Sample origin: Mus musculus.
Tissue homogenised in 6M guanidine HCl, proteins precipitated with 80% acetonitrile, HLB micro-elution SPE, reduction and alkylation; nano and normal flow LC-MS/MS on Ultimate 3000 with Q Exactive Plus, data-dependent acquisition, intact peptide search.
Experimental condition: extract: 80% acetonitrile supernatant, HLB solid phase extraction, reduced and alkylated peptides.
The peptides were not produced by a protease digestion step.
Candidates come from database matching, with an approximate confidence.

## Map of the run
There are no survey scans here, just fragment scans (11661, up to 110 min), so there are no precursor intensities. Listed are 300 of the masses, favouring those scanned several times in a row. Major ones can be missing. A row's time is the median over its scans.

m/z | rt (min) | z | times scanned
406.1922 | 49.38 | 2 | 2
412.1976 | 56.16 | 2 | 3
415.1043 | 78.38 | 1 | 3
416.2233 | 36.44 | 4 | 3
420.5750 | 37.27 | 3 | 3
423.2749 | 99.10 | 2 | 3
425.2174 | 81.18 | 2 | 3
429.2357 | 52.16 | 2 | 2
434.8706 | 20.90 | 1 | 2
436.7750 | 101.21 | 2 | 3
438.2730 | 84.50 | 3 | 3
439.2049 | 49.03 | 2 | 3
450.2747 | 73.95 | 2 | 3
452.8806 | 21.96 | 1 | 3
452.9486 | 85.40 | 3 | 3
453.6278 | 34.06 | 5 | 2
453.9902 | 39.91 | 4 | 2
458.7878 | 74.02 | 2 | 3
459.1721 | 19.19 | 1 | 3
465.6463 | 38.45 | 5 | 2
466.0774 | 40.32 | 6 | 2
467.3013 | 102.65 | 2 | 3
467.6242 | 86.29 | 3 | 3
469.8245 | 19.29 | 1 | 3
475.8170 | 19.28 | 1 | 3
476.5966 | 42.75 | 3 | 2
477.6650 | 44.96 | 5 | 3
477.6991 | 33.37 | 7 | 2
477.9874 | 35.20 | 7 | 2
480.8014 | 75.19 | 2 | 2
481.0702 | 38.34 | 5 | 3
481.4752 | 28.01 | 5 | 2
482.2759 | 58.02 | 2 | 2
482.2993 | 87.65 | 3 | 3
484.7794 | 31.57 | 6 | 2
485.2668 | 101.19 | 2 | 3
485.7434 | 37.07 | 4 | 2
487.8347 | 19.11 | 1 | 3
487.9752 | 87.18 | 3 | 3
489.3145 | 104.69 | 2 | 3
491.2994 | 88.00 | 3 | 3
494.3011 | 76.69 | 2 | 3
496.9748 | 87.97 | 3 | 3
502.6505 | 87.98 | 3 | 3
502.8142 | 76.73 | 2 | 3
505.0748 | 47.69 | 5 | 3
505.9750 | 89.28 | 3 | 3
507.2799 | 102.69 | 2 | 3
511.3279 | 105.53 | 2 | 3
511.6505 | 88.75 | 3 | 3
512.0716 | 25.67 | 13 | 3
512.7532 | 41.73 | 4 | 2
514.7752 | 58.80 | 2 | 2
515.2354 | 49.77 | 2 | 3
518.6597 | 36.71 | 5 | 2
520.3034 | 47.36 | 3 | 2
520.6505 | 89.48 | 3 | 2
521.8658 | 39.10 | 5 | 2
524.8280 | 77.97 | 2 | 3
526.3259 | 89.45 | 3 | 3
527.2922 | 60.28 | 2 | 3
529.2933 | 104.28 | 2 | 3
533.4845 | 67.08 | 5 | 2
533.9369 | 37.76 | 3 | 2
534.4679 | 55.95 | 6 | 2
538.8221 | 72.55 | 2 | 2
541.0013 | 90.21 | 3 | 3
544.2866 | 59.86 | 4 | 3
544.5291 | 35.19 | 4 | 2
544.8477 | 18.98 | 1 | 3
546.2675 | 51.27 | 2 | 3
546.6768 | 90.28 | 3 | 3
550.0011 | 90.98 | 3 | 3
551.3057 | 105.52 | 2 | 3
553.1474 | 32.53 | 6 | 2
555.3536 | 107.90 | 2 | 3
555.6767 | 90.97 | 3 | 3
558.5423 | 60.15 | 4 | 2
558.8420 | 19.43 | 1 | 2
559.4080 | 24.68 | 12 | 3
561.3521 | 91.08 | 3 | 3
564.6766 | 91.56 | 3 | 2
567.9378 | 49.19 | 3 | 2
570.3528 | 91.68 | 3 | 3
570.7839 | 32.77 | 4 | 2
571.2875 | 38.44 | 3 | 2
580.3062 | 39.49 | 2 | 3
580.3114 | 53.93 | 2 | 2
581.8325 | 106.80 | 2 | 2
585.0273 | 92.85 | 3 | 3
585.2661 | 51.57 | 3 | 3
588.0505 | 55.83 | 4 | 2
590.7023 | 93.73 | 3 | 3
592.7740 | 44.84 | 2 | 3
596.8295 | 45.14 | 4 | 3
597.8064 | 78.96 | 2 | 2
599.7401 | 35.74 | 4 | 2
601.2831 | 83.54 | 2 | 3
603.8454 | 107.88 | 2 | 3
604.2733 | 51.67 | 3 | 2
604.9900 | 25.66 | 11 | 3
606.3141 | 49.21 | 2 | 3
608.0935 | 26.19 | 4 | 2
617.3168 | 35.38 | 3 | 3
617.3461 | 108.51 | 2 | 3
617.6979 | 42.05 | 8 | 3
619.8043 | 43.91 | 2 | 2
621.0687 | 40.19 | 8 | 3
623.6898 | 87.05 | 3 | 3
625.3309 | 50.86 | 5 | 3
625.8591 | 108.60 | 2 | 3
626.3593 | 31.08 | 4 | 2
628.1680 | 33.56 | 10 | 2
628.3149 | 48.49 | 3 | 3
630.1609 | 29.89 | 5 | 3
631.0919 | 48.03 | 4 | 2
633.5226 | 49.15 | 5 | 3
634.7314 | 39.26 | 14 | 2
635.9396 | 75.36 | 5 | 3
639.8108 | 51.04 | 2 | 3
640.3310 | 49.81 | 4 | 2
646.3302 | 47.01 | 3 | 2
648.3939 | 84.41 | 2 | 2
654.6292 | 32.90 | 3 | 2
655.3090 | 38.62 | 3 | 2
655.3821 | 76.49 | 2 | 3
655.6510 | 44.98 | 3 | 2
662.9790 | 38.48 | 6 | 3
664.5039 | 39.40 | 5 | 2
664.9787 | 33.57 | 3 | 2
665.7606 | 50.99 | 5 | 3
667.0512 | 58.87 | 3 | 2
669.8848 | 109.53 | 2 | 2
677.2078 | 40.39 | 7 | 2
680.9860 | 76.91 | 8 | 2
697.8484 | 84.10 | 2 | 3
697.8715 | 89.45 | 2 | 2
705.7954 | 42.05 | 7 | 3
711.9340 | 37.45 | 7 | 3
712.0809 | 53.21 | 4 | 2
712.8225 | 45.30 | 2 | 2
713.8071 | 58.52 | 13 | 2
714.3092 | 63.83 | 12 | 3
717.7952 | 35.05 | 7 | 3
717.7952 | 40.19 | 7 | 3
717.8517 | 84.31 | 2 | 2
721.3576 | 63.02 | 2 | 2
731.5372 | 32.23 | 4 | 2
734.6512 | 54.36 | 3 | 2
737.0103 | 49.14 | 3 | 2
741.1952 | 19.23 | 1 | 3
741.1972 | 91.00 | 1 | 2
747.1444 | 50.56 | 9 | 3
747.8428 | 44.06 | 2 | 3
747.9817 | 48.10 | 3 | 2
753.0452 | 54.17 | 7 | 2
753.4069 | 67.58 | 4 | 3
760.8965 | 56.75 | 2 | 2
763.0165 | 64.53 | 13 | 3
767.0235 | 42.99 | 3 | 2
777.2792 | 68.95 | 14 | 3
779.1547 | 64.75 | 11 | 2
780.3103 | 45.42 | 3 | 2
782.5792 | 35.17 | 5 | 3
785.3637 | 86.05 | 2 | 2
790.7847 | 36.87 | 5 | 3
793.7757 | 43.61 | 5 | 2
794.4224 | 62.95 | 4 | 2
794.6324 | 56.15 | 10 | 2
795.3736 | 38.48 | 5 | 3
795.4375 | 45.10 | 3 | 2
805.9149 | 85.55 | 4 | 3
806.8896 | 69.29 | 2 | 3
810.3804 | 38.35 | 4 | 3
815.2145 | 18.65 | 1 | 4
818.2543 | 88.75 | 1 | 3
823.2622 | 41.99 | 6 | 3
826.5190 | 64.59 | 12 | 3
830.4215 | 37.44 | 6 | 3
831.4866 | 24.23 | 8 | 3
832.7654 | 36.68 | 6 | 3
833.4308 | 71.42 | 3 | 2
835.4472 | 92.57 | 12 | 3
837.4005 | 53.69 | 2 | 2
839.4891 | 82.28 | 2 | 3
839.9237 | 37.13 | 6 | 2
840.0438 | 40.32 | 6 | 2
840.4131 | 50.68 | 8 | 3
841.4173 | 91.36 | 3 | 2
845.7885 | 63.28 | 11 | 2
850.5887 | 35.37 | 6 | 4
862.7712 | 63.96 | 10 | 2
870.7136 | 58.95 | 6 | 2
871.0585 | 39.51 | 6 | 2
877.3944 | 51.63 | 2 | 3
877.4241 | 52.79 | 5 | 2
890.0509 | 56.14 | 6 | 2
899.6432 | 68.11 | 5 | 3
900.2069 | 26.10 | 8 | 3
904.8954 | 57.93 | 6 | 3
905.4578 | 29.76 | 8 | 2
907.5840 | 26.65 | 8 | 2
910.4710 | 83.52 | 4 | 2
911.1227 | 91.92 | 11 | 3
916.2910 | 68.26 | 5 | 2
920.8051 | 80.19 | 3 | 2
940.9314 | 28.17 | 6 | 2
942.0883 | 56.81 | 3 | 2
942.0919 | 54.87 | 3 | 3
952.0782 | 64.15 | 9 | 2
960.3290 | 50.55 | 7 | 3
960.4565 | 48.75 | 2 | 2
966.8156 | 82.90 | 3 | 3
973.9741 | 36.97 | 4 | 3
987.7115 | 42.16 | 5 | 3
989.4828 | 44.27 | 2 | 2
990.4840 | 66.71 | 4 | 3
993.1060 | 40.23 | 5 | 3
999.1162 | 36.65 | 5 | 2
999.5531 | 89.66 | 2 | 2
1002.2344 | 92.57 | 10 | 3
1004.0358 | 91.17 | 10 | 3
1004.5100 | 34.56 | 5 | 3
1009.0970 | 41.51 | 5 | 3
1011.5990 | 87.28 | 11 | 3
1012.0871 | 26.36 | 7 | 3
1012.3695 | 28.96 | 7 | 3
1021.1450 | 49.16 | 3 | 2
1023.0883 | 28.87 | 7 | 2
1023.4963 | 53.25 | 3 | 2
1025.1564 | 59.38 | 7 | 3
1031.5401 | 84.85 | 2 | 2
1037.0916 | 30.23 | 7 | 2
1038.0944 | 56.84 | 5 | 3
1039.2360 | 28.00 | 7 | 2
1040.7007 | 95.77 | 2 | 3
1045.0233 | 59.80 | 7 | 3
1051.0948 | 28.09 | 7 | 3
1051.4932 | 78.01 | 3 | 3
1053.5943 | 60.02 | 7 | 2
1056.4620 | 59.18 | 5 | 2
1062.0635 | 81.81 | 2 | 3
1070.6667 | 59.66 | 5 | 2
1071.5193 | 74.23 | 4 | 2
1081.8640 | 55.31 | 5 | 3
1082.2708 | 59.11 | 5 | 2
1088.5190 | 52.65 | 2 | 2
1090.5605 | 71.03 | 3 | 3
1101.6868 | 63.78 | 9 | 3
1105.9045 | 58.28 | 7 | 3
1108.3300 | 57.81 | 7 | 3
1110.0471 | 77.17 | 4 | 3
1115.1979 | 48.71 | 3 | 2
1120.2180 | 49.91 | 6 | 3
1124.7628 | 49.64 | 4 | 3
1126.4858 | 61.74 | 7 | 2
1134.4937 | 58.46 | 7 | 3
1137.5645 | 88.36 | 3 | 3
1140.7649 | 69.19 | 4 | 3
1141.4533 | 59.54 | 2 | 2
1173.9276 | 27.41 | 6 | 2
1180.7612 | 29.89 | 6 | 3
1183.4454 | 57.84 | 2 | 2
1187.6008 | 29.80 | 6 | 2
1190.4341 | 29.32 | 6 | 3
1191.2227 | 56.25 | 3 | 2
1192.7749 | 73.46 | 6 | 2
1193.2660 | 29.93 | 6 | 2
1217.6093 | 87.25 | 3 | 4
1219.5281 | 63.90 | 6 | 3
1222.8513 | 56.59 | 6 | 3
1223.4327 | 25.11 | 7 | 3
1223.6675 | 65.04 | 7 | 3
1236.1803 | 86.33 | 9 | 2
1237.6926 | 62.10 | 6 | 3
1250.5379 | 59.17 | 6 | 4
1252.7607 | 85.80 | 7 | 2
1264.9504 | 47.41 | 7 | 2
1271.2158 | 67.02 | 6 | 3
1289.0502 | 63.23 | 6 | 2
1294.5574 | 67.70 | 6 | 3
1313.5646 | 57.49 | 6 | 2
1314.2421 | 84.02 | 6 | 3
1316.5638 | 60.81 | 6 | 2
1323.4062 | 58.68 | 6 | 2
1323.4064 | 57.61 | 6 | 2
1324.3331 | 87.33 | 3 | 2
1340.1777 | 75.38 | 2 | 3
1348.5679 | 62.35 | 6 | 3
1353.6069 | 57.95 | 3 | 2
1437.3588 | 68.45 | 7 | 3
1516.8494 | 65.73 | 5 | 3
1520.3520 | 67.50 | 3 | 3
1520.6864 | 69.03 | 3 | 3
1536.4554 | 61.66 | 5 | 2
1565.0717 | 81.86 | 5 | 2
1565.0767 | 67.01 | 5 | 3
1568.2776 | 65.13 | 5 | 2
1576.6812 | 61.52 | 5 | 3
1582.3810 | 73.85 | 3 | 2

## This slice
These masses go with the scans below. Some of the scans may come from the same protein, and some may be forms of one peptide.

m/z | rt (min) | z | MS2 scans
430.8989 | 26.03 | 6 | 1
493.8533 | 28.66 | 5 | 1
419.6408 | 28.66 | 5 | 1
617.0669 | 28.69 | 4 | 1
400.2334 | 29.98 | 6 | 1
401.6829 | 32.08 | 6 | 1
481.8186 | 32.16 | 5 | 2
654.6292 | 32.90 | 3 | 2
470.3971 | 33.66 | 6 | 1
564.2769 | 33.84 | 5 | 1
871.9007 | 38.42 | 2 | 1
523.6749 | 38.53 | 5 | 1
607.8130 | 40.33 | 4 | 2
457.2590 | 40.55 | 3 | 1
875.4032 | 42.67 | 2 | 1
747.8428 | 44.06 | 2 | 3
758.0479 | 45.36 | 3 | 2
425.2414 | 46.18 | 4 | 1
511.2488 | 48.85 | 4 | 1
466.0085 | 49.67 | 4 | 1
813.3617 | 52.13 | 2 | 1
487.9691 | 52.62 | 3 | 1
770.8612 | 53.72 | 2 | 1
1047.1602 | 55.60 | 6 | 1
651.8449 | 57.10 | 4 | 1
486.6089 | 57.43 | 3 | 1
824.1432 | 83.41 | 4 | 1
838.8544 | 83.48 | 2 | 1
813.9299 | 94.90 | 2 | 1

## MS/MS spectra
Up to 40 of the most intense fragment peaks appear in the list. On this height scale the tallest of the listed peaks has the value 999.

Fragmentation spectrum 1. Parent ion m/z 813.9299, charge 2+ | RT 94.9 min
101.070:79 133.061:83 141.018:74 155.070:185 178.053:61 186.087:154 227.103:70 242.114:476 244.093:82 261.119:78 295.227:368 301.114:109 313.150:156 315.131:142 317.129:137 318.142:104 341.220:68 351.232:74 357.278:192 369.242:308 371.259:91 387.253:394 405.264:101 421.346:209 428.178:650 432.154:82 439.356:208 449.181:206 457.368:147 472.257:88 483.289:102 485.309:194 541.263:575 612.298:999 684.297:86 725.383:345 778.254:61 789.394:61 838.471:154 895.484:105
Annotation:
133.06 y1
261.12 y2
318.14 y3
449.18 y4
789.39 y8
242.11 b2
313.15 b3
428.18 b4
541.26 b5
612.30 b6
725.38 b7
838.47 b8
895.48 b9
244.09 y2-NH3
301.11 y3-NH3
432.15 y4-NH3
186.09 int GQ
315.13 int QAD
317.13 int MGQ
341.22 int GLAV
101.07 imm. Q
Possible peptides:
- (ac)-AQADIALIGLAVMGQN: 0.99
From: 6-phosphogluconate dehydrogenase, decarboxylating (Pgd, Q9DCD0)

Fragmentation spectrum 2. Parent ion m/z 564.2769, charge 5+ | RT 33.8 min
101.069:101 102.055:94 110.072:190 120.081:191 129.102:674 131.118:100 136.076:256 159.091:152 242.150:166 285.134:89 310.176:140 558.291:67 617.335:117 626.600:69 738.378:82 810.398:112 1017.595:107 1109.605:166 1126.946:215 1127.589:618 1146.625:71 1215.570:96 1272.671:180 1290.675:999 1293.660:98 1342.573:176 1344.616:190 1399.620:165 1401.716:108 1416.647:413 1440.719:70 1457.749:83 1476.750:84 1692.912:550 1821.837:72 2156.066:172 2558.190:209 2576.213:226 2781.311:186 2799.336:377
Annotation:
310.18 y2
1017.60 y8
1146.63 y9
617.34 y10++
1290.68 y11
738.38 y13++
1821.84 y17
2576.21 y22
242.15 b2
810.40 b6
1342.57 b11
1399.62 b12
1272.67 y11-H2O
1401.72 y12-NH3
1457.75 y13-H2O
2558.19 y22-H2O
285.13 int FH
101.07 imm. Q
102.06 imm. E
110.07 imm. H
120.08 imm. F
136.08 imm. Y
159.09 imm. W
Possible peptides:
- IQFHFHWGSSDGQGSEHTVNKKKY: 0.90
From: Carbonic anhydrase 2 (Ca2, P00920)

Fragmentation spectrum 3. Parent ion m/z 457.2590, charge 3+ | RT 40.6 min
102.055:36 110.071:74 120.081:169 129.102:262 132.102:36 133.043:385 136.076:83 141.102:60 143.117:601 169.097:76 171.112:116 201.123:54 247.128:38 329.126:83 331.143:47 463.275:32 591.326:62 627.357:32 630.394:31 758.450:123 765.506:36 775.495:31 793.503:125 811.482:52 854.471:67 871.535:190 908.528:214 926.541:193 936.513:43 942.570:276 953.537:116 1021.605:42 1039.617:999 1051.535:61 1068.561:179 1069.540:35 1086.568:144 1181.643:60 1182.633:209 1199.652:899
Annotation:
132.10 y1
247.13 y2
630.39 y5
758.45 y6
871.54 y7
942.57 y8
1039.62 y9
1199.65 y10
171.11 b2
331.14 b3
463.28 y8-NH3++
1021.61 y9-H2O
1181.64 y10-H2O
1182.63 y10-NH3
591.33 y10-H2O++
143.12 a2
141.10 int PA-CO
169.10 int PA
329.13 int C(cam)PA
133.04 imm. C(cam)
Possible peptides:
- GLC(cam)PALQRKVDL: 0.99
From: ABPA27 (Scgb1b27, Q91WB5)

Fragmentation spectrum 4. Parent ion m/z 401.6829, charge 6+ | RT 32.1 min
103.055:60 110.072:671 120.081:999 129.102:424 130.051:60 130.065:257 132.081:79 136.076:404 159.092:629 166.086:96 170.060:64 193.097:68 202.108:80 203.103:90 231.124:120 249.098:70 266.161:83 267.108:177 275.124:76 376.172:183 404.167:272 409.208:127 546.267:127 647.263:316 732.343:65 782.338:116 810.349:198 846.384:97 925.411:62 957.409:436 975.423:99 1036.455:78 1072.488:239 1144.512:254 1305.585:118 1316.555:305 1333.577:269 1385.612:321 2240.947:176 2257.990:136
Annotation:
166.09 y1
409.21 y3
546.27 y4
732.34 y5
846.38 y6
975.42 y7
1072.49 y8
130.05 b1
267.11 b2
404.17 b3
647.26 b5
1333.58 b11
957.41 y7-H2O
2257.99 y18-H2O
249.10 b2-H2O
1144.51 b9-H2O
1316.56 b11-NH3
376.17 a3
1305.59 a11
266.16 int KH
275.12 int HH
110.07 imm. H
120.08 imm. F
136.08 imm. Y
159.09 imm. W
Possible peptides:
- (ac)-SHHWGYSKHNGPENWHKDF: 0.99
From: Carbonic anhydrase 2 (Ca2, P00920)

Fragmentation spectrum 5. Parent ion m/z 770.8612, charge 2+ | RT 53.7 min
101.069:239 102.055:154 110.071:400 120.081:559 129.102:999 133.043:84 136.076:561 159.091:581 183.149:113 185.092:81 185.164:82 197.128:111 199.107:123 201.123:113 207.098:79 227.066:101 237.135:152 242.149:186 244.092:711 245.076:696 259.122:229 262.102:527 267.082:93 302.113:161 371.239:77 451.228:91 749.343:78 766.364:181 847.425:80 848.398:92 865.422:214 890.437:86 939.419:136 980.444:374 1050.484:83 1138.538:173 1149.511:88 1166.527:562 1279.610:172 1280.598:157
Annotation:
262.10 y2
865.42 b7
980.44 b8
1166.53 b9
1279.61 b10
244.09 y2-H2O
245.08 y2-NH3
848.40 b7-NH3
1138.54 a9
242.15 int IQ
302.11 int DW
101.07 imm. Q
133.04 imm. C(cam)
136.08 imm. Y
159.09 imm. W
Possible peptides:
- TKVC(cam)NYVDWIQD: 0.90
From: Trypsin-5 (Try5, Q9QUK9)

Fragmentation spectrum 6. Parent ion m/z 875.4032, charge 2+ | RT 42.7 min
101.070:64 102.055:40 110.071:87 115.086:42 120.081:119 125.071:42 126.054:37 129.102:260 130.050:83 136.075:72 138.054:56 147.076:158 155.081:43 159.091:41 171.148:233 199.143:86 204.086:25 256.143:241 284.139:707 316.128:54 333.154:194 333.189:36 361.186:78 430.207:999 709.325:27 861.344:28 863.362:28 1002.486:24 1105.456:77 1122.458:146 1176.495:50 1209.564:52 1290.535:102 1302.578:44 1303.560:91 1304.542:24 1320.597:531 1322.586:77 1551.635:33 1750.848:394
Annotation:
147.08 y1
333.15 y2
430.21 y3
1176.50 y9
1290.54 y10
1551.64 y13
199.14 b2
863.36 b8
1320.60 b12
709.33 b13++
130.05 y1-NH3
316.13 y2-NH3
1302.58 b12-H2O
1303.56 b12-NH3
171.15 a2
256.14 int PW-CO
284.14 int PW
361.19 int VGGF
101.07 imm. Q
102.06 imm. E
120.08 imm. F
159.09 imm. W
Possible peptides:
- VVGGFNC(cam)EKNSQPWQ: 0.99
From: Kallikrein 1-related peptidase b26 (Klk1b26, P36369) (or a close relative)

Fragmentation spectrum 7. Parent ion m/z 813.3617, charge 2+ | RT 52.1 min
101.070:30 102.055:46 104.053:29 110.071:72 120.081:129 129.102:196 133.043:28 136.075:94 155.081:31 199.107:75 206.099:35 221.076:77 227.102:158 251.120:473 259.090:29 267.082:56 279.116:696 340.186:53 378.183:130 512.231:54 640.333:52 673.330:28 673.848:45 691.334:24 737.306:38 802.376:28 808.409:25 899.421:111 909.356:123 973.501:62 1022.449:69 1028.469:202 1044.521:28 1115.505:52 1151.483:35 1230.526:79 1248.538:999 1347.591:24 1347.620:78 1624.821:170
Annotation:
221.08 y2
737.31 y6
909.36 y8
1022.45 y9
1151.48 y10
1248.54 y11
1347.62 y12
279.12 b2
378.18 b3
1230.53 y11-H2O
251.12 a2
199.11 int PE-CO
227.10 int PE
340.19 int PEI
512.23 int PEIGD
102.06 imm. E
104.05 imm. M
120.08 imm. F
133.04 imm. C(cam)
Possible peptides:
- MFVPEIGDKC(cam)VESD: 0.99
From: Odorant-binding protein 2a (Obp2a, Q8K1H9)

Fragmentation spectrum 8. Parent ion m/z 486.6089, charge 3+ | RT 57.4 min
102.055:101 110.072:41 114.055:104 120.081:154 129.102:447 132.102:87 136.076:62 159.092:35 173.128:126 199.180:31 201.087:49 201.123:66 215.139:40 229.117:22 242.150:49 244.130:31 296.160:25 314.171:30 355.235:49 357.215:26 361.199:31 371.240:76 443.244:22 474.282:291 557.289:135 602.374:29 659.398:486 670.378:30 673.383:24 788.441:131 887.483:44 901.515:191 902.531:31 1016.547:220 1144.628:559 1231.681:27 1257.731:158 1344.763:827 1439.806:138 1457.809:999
Annotation:
132.10 y1
474.28 y3
602.37 y4
659.40 y5
788.44 y6
1016.55 y8
1257.73 y10
1344.76 y11
114.06 b1
201.09 b2
314.17 b3
557.29 b5
670.38 b6
296.16 b3-H2O
1457.81 p
173.13 int SL-CO
201.12 int SL
229.12 int DL
244.13 int KD
357.22 int LKD
102.06 imm. E
159.09 imm. W
Possible peptides:
- (ac)-ASLKDLEGKWRL: 0.99
From: Fatty acid-binding protein 5 (Fabp5, Q05816)

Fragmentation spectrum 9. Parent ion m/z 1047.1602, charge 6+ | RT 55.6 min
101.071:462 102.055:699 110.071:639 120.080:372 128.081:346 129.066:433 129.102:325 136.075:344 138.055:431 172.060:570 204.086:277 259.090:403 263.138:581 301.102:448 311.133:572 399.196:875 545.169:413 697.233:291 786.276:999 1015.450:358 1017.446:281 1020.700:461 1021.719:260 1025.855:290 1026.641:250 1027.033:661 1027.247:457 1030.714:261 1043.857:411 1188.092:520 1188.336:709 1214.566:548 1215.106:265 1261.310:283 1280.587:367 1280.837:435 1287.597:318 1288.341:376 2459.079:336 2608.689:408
Annotation: no assignments
Possible peptides: unidentified

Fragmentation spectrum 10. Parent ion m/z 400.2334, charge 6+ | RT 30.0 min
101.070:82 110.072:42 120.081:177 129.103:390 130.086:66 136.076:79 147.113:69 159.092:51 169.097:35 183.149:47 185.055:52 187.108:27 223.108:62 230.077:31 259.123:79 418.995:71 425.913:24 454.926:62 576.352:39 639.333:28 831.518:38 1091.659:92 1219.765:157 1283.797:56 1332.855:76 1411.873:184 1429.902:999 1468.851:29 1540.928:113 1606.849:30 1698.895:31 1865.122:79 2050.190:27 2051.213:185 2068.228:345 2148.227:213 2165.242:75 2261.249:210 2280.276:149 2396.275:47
Annotation:
147.11 y1
1091.66 y9
1219.77 y10
1332.86 y11
1429.90 y12
2068.23 y17
129.10 y1-H2O
130.09 y1-NH3
1540.93 y13-NH3
1865.12 y16-NH3
2051.21 y17-NH3
2165.24 y18-NH3
2280.28 y19-NH3
187.11 a2
169.10 int PA
230.08 int DN
101.07 imm. Q
120.08 imm. F
159.09 imm. W
Possible peptides:
- VDNWRPAQPLKNRKIKASFK: 0.90
From: Carbonic anhydrase 2 (Ca2, P00920)

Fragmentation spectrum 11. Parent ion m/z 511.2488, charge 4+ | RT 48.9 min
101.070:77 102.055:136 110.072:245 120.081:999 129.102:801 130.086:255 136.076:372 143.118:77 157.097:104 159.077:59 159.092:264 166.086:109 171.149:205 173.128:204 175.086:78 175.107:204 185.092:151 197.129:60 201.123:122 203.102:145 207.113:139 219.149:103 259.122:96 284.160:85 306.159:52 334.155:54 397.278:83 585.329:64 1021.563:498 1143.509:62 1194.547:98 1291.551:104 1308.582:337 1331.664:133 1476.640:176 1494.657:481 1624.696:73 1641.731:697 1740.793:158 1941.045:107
Annotation:
166.09 y1
1194.55 y9
1308.58 y10
1494.66 y11
1641.73 y12
1740.79 y13
203.10 b2
1291.55 y10-NH3
1476.64 y11-H2O
1624.70 y12-NH3
185.09 b2-H2O
284.16 b3-H2O
175.11 a2
173.13 int TV-CO
201.12 int TV
306.16 int FW-CO
334.16 int FW
102.06 imm. E
110.07 imm. H
120.08 imm. F
159.09 imm. W
Possible peptides:
- TTVVFWNNGHC(cam)REFKF: 0.90
From: Odorant-binding protein 2a (Obp2a, Q8K1H9)

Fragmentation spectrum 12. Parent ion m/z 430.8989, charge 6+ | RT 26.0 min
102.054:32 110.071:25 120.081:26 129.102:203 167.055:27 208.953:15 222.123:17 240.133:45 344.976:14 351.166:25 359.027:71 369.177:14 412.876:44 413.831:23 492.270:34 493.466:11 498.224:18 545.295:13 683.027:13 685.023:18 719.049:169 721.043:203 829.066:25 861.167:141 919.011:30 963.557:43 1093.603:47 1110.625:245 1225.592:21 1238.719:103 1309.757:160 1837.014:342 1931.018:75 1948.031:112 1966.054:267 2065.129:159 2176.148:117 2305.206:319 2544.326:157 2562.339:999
Annotation:
963.56 y9
1110.63 y10
1238.72 y11
1309.76 y12
1837.01 y16
919.01 y16++
1966.05 y17
2065.13 y18
1093.60 y10-NH3
1948.03 y17-H2O
2176.15 y19-H2O
2305.21 y20-H2O
240.13 b2-H2O
369.18 b3-H2O
102.05 a1
110.07 imm. H
120.08 imm. F
Possible peptides:
- EKEEVEFRSHAKFAGPRPRGPR: 0.90
From: Gastric inhibitory polypeptide (Gip, P48756)

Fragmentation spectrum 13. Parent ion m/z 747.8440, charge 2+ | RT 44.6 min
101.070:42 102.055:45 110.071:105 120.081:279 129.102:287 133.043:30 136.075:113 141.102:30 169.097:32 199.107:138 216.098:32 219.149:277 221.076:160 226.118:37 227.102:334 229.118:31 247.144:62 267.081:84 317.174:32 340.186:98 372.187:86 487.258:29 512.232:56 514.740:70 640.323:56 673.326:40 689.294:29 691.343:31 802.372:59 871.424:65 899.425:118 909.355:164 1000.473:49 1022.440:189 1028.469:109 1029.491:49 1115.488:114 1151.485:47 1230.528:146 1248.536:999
Relative to scan 7, this peptide measures about 131.04 Da lighter. Shared peaks include scan 7's y2, y8, y9, y10 and y11. Shifted by that mass: scan 7's b3 to 247.14 (b2 here).
Annotation:
221.08 y2
909.36 y8
1022.44 y9
1151.49 y10
1248.54 y11
247.14 b2
1230.53 y11-H2O
514.74 b9-H2O++
219.15 a2
199.11 int PE-CO
227.10 int PE
229.12 int VE
340.19 int PEI
512.23 int PEIGD
640.32 int PEIGDK
102.06 imm. E
120.08 imm. F
133.04 imm. C(cam)
Possible peptides:
- FVPEIGDKC(cam)VESD: 0.90
From: Odorant-binding protein 2a (Obp2a, Q8K1H9)

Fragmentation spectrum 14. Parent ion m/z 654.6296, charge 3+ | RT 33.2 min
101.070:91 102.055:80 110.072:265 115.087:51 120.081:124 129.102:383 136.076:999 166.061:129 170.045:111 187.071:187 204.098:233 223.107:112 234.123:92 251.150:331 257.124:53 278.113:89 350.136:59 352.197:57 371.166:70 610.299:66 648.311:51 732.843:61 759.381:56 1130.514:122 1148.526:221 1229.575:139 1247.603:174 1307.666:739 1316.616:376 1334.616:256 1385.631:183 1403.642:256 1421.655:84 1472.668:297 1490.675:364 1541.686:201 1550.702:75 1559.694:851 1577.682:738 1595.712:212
Annotation:
204.10 y2
251.15 b2
352.20 b3
1148.53 b11
1247.60 b12
1334.62 b13
1421.66 b14
1595.71 b16
187.07 y2-NH3
350.14 y3-NH3
1130.51 b11-H2O
1229.58 b12-H2O
1316.62 b13-H2O
1403.64 b14-H2O
1490.68 b15-H2O
278.11 int YN
110.07 imm. H
136.08 imm. Y
Possible peptides:
- IHTNWTGHGGSVSSSSYNA: 0.90
From: 6-phosphogluconate dehydrogenase, decarboxylating (Pgd, Q9DCD0)

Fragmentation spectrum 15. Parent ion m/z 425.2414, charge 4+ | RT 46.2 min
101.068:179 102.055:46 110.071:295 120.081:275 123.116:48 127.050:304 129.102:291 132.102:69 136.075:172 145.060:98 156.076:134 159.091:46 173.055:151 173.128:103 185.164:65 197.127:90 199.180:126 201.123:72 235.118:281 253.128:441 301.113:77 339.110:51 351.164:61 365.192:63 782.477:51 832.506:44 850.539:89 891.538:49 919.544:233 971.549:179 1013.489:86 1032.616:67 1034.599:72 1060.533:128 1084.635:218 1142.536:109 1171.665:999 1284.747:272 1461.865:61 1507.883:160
Annotation:
156.08 y1
253.13 y2
971.55 y8
1084.64 y9
1171.67 y10
1284.75 y11
173.06 b2
301.11 b3
235.12 y2-H2O
1507.88 y13-H2O
145.06 a2
173.13 int LS-CO
201.12 int LS
110.07 imm. H
Possible peptides:
- GDQLLSLNRIVVHPH: 0.99
From: Tryptase beta-2 (Tpsb2, P21845)

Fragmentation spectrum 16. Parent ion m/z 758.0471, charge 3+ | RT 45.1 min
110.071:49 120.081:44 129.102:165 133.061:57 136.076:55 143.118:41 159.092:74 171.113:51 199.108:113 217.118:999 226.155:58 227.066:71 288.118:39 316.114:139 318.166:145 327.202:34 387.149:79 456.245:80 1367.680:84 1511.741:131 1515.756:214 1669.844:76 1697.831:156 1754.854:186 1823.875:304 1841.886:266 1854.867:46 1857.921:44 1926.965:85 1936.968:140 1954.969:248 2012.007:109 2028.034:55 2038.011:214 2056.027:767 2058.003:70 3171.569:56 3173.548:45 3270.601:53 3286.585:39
Annotation:
217.12 y2
318.17 y3
199.11 b2
327.20 b3
456.25 b4
1511.74 b15
1697.83 b16
1754.85 b17
1841.89 b18
1954.97 b19
2056.03 b20
1823.88 b18-H2O
1936.97 b19-H2O
2038.01 b20-H2O
171.11 a2
1669.84 a16
1926.97 a19
2028.03 a20
226.16 int PK
159.09 imm. W
Possible peptides:
- PTKEPKPGSTC(cam)LASGWGSITPT: 0.90
From: Kallikrein 1-related peptidase b26 (Klk1b26, P36369)

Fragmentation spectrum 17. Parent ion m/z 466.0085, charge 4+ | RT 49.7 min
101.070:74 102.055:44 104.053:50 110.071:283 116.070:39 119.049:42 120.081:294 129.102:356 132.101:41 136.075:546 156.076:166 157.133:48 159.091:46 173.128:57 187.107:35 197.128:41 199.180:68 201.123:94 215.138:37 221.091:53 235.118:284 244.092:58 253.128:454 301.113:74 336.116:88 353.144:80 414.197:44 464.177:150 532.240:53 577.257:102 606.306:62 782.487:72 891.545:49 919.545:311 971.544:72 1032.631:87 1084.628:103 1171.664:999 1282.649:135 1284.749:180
Relative to scan 15, the neutral mass is about 163.07 Da heavier. Recurring here: that scan's y1, y2, y8, y9, y10 and y11. Moved by the same mass: that scan's b2 to 336.12 (b3 here), b3 to 464.18 (b4 here).
Annotation:
156.08 y1
253.13 y2
971.54 y8
1084.63 y9
1171.66 y10
1284.75 y11
221.09 b2
336.12 b3
464.18 b4
577.26 b5
235.12 y2-H2O
173.13 int LS-CO
201.12 int LS
244.09 int DQ
301.11 int GDQ
414.20 int GDQL
101.07 imm. Q
110.07 imm. H
136.08 imm. Y
Possible peptides:
- YGDQLLSLNRIVVHPH: 0.99
From: Tryptase beta-2 (Tpsb2, P21845)

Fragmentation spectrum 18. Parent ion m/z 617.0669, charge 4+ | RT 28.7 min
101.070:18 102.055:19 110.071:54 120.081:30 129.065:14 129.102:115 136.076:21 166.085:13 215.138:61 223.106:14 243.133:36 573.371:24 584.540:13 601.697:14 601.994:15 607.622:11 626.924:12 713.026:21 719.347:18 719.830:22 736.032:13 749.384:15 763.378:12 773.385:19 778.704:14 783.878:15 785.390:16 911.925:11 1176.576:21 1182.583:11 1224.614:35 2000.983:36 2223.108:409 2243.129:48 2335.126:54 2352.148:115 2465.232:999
Annotation:
166.09 y1
223.11 y2
719.35 y13++
911.93 y17++
2223.11 y21
2352.15 y22
1176.58 y22++
243.13 b2
2000.98 b19
2243.13 b21
2335.13 y22-NH3
215.14 a2
2465.23 p
102.06 imm. E
120.08 imm. F
Possible peptides:
- IESGKKEGAKLEC(cam)GGGRWGNKGF: 0.90
From: Aldehyde dehydrogenase 1A1 (Aldh1a1, P24549) (or a close relative)

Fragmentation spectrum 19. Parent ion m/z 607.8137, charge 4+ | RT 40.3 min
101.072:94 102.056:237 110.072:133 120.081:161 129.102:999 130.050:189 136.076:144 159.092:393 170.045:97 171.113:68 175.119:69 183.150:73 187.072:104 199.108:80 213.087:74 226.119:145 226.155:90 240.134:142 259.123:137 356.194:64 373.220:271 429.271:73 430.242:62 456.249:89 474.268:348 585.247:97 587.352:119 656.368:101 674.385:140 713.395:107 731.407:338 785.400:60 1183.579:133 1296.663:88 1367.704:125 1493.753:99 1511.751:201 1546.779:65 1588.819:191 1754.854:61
Relative to scan 16, this peptide measures about 156.11 Da heavier. The peaks in common include that scan's b2, b4, b15 and b17. Shifted by that mass: that scan's y2 to 373.22 (y3 here), y3 to 474.27 (y4 here).
Annotation:
175.12 y1
373.22 y3
474.27 y4
587.35 y5
674.39 y6
731.41 y7
199.11 b2
456.25 b4
1183.58 b11
1296.66 b12
1367.70 b13
1511.75 b15
1754.85 b17
356.19 y3-NH3
656.37 y6-H2O
713.40 y7-H2O
1493.75 b15-H2O
171.11 a2
226.16 int PK
102.06 imm. E
159.09 imm. W
Possible peptides:
- PTKEPKPGSTC(cam)LASGWGSITPTR: 0.99
From: Kallikrein 1-related peptidase b26 (Klk1b26, P36369)

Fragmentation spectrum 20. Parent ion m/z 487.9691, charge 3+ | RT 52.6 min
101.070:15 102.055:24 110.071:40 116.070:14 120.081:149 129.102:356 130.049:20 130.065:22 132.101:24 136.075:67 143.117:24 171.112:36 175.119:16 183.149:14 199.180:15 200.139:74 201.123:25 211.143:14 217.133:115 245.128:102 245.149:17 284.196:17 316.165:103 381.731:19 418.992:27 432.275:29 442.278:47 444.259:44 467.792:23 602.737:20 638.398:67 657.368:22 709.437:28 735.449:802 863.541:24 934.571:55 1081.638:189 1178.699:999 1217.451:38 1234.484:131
Annotation:
175.12 y1
442.28 y4
638.40 y6
735.45 y7
863.54 y8
432.28 y8++
934.57 y9
467.79 y9++
1081.64 y10
1178.70 y11
171.11 b2
284.20 b3
709.44 b7-H2O
143.12 a2
183.15 int IP-CO
200.14 int AK
211.14 int IP
217.13 int PF-CO
245.13 int PF
316.17 int PFA
444.26 int PFAK
120.08 imm. F
Possible peptides:
- LGIPFAKPPVGPLR: 0.99
From: Carboxylic ester hydrolase (Ces2g, E9PV38) (or a close relative)

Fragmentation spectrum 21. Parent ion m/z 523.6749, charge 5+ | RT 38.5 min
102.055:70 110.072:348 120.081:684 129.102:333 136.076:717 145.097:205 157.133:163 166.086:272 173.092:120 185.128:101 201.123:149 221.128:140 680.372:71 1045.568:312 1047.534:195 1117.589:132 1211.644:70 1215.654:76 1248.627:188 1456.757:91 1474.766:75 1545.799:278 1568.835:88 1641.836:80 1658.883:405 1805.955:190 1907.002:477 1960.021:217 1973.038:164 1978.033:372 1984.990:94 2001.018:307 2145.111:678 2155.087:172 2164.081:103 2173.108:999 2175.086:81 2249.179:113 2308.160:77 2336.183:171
Annotation:
166.09 y1
173.09 b2
1907.00 b17
2173.11 b19
2336.18 b20
1248.63 y21-NH3++
2155.09 b19-H2O
145.10 a2
2145.11 a19
102.06 imm. E
110.07 imm. H
120.08 imm. F
136.08 imm. Y
Possible peptides:
- TAFHNTKVIHVEKTSVNEHYIF: 0.60
From: Odorant-binding protein 2a (Obp2a, Q8K1H9), if the peptide is right

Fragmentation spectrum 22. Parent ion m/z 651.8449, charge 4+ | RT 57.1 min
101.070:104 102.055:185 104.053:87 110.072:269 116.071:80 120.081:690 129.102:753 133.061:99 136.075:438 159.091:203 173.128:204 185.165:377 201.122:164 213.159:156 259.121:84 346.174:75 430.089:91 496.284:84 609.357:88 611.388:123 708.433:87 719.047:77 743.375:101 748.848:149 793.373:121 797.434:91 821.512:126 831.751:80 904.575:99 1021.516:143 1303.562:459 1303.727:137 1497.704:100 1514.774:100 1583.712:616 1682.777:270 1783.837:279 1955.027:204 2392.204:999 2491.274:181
Annotation:
797.43 y6
1021.52 y8
748.85 y12++
1583.71 y13
1682.78 y14
1783.84 y15
2392.20 y20
2491.27 y21
213.16 b2
611.39 b5
708.43 b6
821.51 b7
1955.03 b17
904.58 b8-H2O
185.17 a2
173.13 int TV-CO
201.12 int TV
496.28 int LREP
101.07 imm. Q
102.06 imm. E
104.05 imm. M
110.07 imm. H
120.08 imm. F
Possible peptides:
- IVLREPITVSSEQMSHFRTLNF: 0.99
From: Carbonic anhydrase 2 (Ca2, P00920)

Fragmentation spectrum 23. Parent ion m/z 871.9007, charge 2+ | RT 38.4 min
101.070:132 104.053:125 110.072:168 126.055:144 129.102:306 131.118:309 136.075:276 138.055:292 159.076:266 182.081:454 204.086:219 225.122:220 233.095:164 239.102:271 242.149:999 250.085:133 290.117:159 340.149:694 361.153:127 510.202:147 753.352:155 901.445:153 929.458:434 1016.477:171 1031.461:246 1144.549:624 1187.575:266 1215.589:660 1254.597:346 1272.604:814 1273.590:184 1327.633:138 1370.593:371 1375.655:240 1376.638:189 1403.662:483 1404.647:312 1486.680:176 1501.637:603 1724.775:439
Annotation:
182.08 y1
239.10 y2
340.15 y3
1501.64 y15
242.15 b2
929.46 b9
1144.55 b11
1215.59 b12
1272.60 b13
510.20 y5-H2O
225.12 b2-NH3
1254.60 b13-H2O
1486.68 b15-H2O
159.08 int GT
233.10 int MT
290.12 int MGT
361.15 int AGMT
101.07 imm. Q
104.05 imm. M
136.08 imm. Y
Possible peptides:
- LQMGTNRGASQAGMTGY: 0.99
From: Transgelin-2 (Tagln2, Q9WVA4)

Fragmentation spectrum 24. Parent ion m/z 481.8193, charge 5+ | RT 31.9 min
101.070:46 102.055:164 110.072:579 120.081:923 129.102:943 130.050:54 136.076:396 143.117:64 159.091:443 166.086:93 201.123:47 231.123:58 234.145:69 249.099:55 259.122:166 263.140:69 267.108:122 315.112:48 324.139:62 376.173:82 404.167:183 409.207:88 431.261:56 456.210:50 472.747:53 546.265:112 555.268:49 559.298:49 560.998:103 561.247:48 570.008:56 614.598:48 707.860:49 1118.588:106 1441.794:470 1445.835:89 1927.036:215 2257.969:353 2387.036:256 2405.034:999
The same neutral mass as scan 4, in a different charge state and at about the same time. Recurring here: that scan's b1, b2, b3, y1, y3 and y4.
Annotation:
166.09 y1
409.21 y3
546.27 y4
130.05 b1
267.11 b2
404.17 b3
324.14 b5++
249.10 b2-H2O
102.06 a1
376.17 a3
110.07 imm. H
120.08 imm. F
136.08 imm. Y
159.09 imm. W
Possible peptides:
- (ac)-SHHWGYSKHNGPENWHKDF: 0.90
From: Carbonic anhydrase 2 (Ca2, P00920)

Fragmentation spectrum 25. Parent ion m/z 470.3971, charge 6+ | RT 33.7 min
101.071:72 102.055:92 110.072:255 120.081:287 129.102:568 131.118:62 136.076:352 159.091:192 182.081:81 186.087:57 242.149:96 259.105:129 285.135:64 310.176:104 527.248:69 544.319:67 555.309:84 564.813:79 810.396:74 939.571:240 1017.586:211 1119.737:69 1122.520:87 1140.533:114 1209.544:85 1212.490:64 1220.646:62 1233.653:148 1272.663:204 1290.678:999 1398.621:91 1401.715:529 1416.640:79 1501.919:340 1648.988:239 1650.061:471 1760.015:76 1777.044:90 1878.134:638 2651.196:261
Same neutral mass as scan 2, at another charge and at about the same time. Shared peaks include scan 2's b2, b6, y2, y8 and y11.
Annotation:
182.08 y1
310.18 y2
1017.59 y8
1233.65 y10
1290.68 y11
242.15 b2
810.40 b6
527.25 b8++
1140.53 b9
564.81 y9-H2O++
1272.66 y11-H2O
1401.72 y12-NH3
1122.52 b9-H2O
1209.54 b10-H2O
186.09 int GQ
285.14 int FH
101.07 imm. Q
102.06 imm. E
110.07 imm. H
120.08 imm. F
136.08 imm. Y
159.09 imm. W
Possible peptides:
- IQFHFHWGSSDGQGSEHTVNKKKY: 0.90
From: Carbonic anhydrase 2 (Ca2, P00920)

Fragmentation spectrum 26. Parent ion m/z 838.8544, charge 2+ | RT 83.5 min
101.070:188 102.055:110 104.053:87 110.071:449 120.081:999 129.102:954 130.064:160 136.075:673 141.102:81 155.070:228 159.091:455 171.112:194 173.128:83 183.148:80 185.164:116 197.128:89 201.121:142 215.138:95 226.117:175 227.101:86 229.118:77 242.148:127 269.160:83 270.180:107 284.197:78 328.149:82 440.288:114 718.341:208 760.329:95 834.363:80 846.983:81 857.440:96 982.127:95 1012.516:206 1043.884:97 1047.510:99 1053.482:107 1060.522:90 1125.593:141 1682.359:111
Annotation: no assignments
Possible peptides: unassigned

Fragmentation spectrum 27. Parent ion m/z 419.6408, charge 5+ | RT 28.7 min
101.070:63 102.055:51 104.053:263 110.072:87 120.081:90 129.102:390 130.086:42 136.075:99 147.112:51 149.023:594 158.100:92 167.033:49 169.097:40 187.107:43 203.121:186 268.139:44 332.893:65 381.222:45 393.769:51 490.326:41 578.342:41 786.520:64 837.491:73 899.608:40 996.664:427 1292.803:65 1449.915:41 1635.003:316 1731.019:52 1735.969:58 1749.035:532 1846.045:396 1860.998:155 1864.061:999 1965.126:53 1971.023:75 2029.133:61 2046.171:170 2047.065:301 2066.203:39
Annotation:
147.11 y1
786.52 y6
393.77 y6++
899.61 y7
996.66 y8
332.89 y8+++
1292.80 y11
1635.00 y13
1749.04 y14
1864.06 y15
129.10 y1-H2O
130.09 y1-NH3
490.33 y8-NH3++
1846.05 y15-H2O
203.12 a2
169.10 int PA
101.07 imm. Q
104.05 imm. M
Possible peptides:
- MVDNWRPAQPLKNRKIK: 0.99
From: Carbonic anhydrase 2 (Ca2, P00920)

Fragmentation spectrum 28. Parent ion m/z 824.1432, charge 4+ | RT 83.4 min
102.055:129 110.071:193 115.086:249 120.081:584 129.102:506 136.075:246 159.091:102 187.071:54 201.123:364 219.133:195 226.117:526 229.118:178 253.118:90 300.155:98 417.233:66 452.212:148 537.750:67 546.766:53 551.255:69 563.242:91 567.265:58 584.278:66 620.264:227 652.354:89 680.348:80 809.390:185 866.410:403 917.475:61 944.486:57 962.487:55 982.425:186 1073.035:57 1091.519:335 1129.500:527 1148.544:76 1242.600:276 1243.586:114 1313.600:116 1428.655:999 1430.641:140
Annotation: no assignments
Possible peptides: no peptide assigned

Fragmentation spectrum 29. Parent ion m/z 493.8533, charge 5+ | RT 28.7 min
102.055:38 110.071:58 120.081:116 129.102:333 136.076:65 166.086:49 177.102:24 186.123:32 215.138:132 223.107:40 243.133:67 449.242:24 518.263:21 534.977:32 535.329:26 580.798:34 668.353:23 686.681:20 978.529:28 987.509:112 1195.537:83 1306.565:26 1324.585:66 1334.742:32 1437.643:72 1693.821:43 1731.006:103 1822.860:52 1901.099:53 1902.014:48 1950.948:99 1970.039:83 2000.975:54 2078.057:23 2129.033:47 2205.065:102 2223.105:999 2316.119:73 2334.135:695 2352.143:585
Same neutral mass as scan 18, at another charge and at about the same time. Shared peaks include scan 18's b2, b19, y1, y2, y21 and y22.
Annotation:
166.09 y1
223.11 y2
518.26 y10++
1195.54 y11
1324.59 y12
1693.82 y16
1822.86 y17
1950.95 y18
2223.11 y21
2352.14 y22
243.13 b2
2000.98 b19
1306.57 y12-H2O
2205.07 y21-H2O
2334.14 y22-H2O
215.14 a2
186.12 int GK
102.06 imm. E
120.08 imm. F
Possible peptides:
- IESGKKEGAKLEC(cam)GGGRWGNKGF: 0.99
From: Aldehyde dehydrogenase 1A1 (Aldh1a1, P24549) (or a close relative)

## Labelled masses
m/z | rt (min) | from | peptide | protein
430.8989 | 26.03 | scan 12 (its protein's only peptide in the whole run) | EKEEVEFRSHAKFAGPRPRGPR | Gip (rests on one peptide)
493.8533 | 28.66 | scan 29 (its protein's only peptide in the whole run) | IESGKKEGAKLEC(cam)GGGRWGNKGF | Aldh1a1 (or a close relative) (rests on one peptide)
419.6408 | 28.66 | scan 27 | MVDNWRPAQPLKNRKIK | Ca2
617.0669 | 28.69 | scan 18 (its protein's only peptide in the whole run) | IESGKKEGAKLEC(cam)GGGRWGNKGF | Aldh1a1 (or a close relative) (rests on one peptide)
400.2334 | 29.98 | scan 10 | VDNWRPAQPLKNRKIKASFK | Ca2
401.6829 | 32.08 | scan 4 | (ac)-SHHWGYSKHNGPENWHKDF | Ca2
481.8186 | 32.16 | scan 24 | (ac)-SHHWGYSKHNGPENWHKDF | Ca2
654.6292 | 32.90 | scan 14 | IHTNWTGHGGSVSSSSYNA | Pgd
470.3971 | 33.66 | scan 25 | IQFHFHWGSSDGQGSEHTVNKKKY | Ca2
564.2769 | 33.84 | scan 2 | IQFHFHWGSSDGQGSEHTVNKKKY | Ca2
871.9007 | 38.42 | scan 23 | LQMGTNRGASQAGMTGY | Tagln2
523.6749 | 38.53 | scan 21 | TAFHNTKVIHVEKTSVNEHYIF (uncertain) | Obp2a, if the peptide is right
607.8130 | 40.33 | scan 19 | PTKEPKPGSTC(cam)LASGWGSITPTR | Klk1b26
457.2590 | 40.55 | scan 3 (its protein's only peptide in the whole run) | GLC(cam)PALQRKVDL | Scgb1b27 (rests on one peptide)
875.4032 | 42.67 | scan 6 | VVGGFNC(cam)EKNSQPWQ | Klk1b26 (or a close relative)
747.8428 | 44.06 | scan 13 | FVPEIGDKC(cam)VESD | Obp2a
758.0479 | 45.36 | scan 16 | PTKEPKPGSTC(cam)LASGWGSITPT | Klk1b26
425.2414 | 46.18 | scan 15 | GDQLLSLNRIVVHPH | Tpsb2
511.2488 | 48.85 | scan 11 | TTVVFWNNGHC(cam)REFKF | Obp2a
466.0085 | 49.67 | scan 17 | YGDQLLSLNRIVVHPH | Tpsb2
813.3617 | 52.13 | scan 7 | MFVPEIGDKC(cam)VESD | Obp2a
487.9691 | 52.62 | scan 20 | LGIPFAKPPVGPLR | Ces2g (or a close relative)
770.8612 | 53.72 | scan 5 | TKVC(cam)NYVDWIQD | Try5
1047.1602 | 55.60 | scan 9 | unknown | -
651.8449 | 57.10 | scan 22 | IVLREPITVSSEQMSHFRTLNF | Ca2
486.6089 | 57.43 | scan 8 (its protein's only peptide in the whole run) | (ac)-ASLKDLEGKWRL | Fabp5 (rests on one peptide)
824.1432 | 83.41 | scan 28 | unknown | -
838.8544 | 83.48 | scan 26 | unknown | -
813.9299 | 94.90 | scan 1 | (ac)-AQADIALIGLAVMGQN | Pgd

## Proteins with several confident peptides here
- Scans 1 and 14: 2 peptides of 6-phosphogluconate dehydrogenase, decarboxylating (Pgd, Q9DCD0). These scans cover residues 2-17 and 465-483 of its 483 residues.
- Scans 2, 4, 10, 22, 24, 25 and 27: 5 peptides of Carbonic anhydrase 2 (Ca2, P00920). These scans cover residues 2-20, 91-114, 209-230 and 240-260 of its 260 residues.
- Scans 6, 16 and 19: 3 peptides of Kallikrein 1-related peptidase b26 (Klk1b26, P36369). These scans cover residues 25-39 and 142-164 of its 261 residues. 1 of the peptides could also come from a close relative.
- Scans 7, 11 and 13: 3 peptides of Odorant-binding protein 2a (Obp2a, Q8K1H9). These scans cover residues 69-84 and 163-176 of its 176 residues. Scan 21 may belong here too.
- Scans 15 and 17: 2 peptides of Tryptase beta-2 (Tpsb2, P21845). These scans cover residues 98-113 of its 276 residues.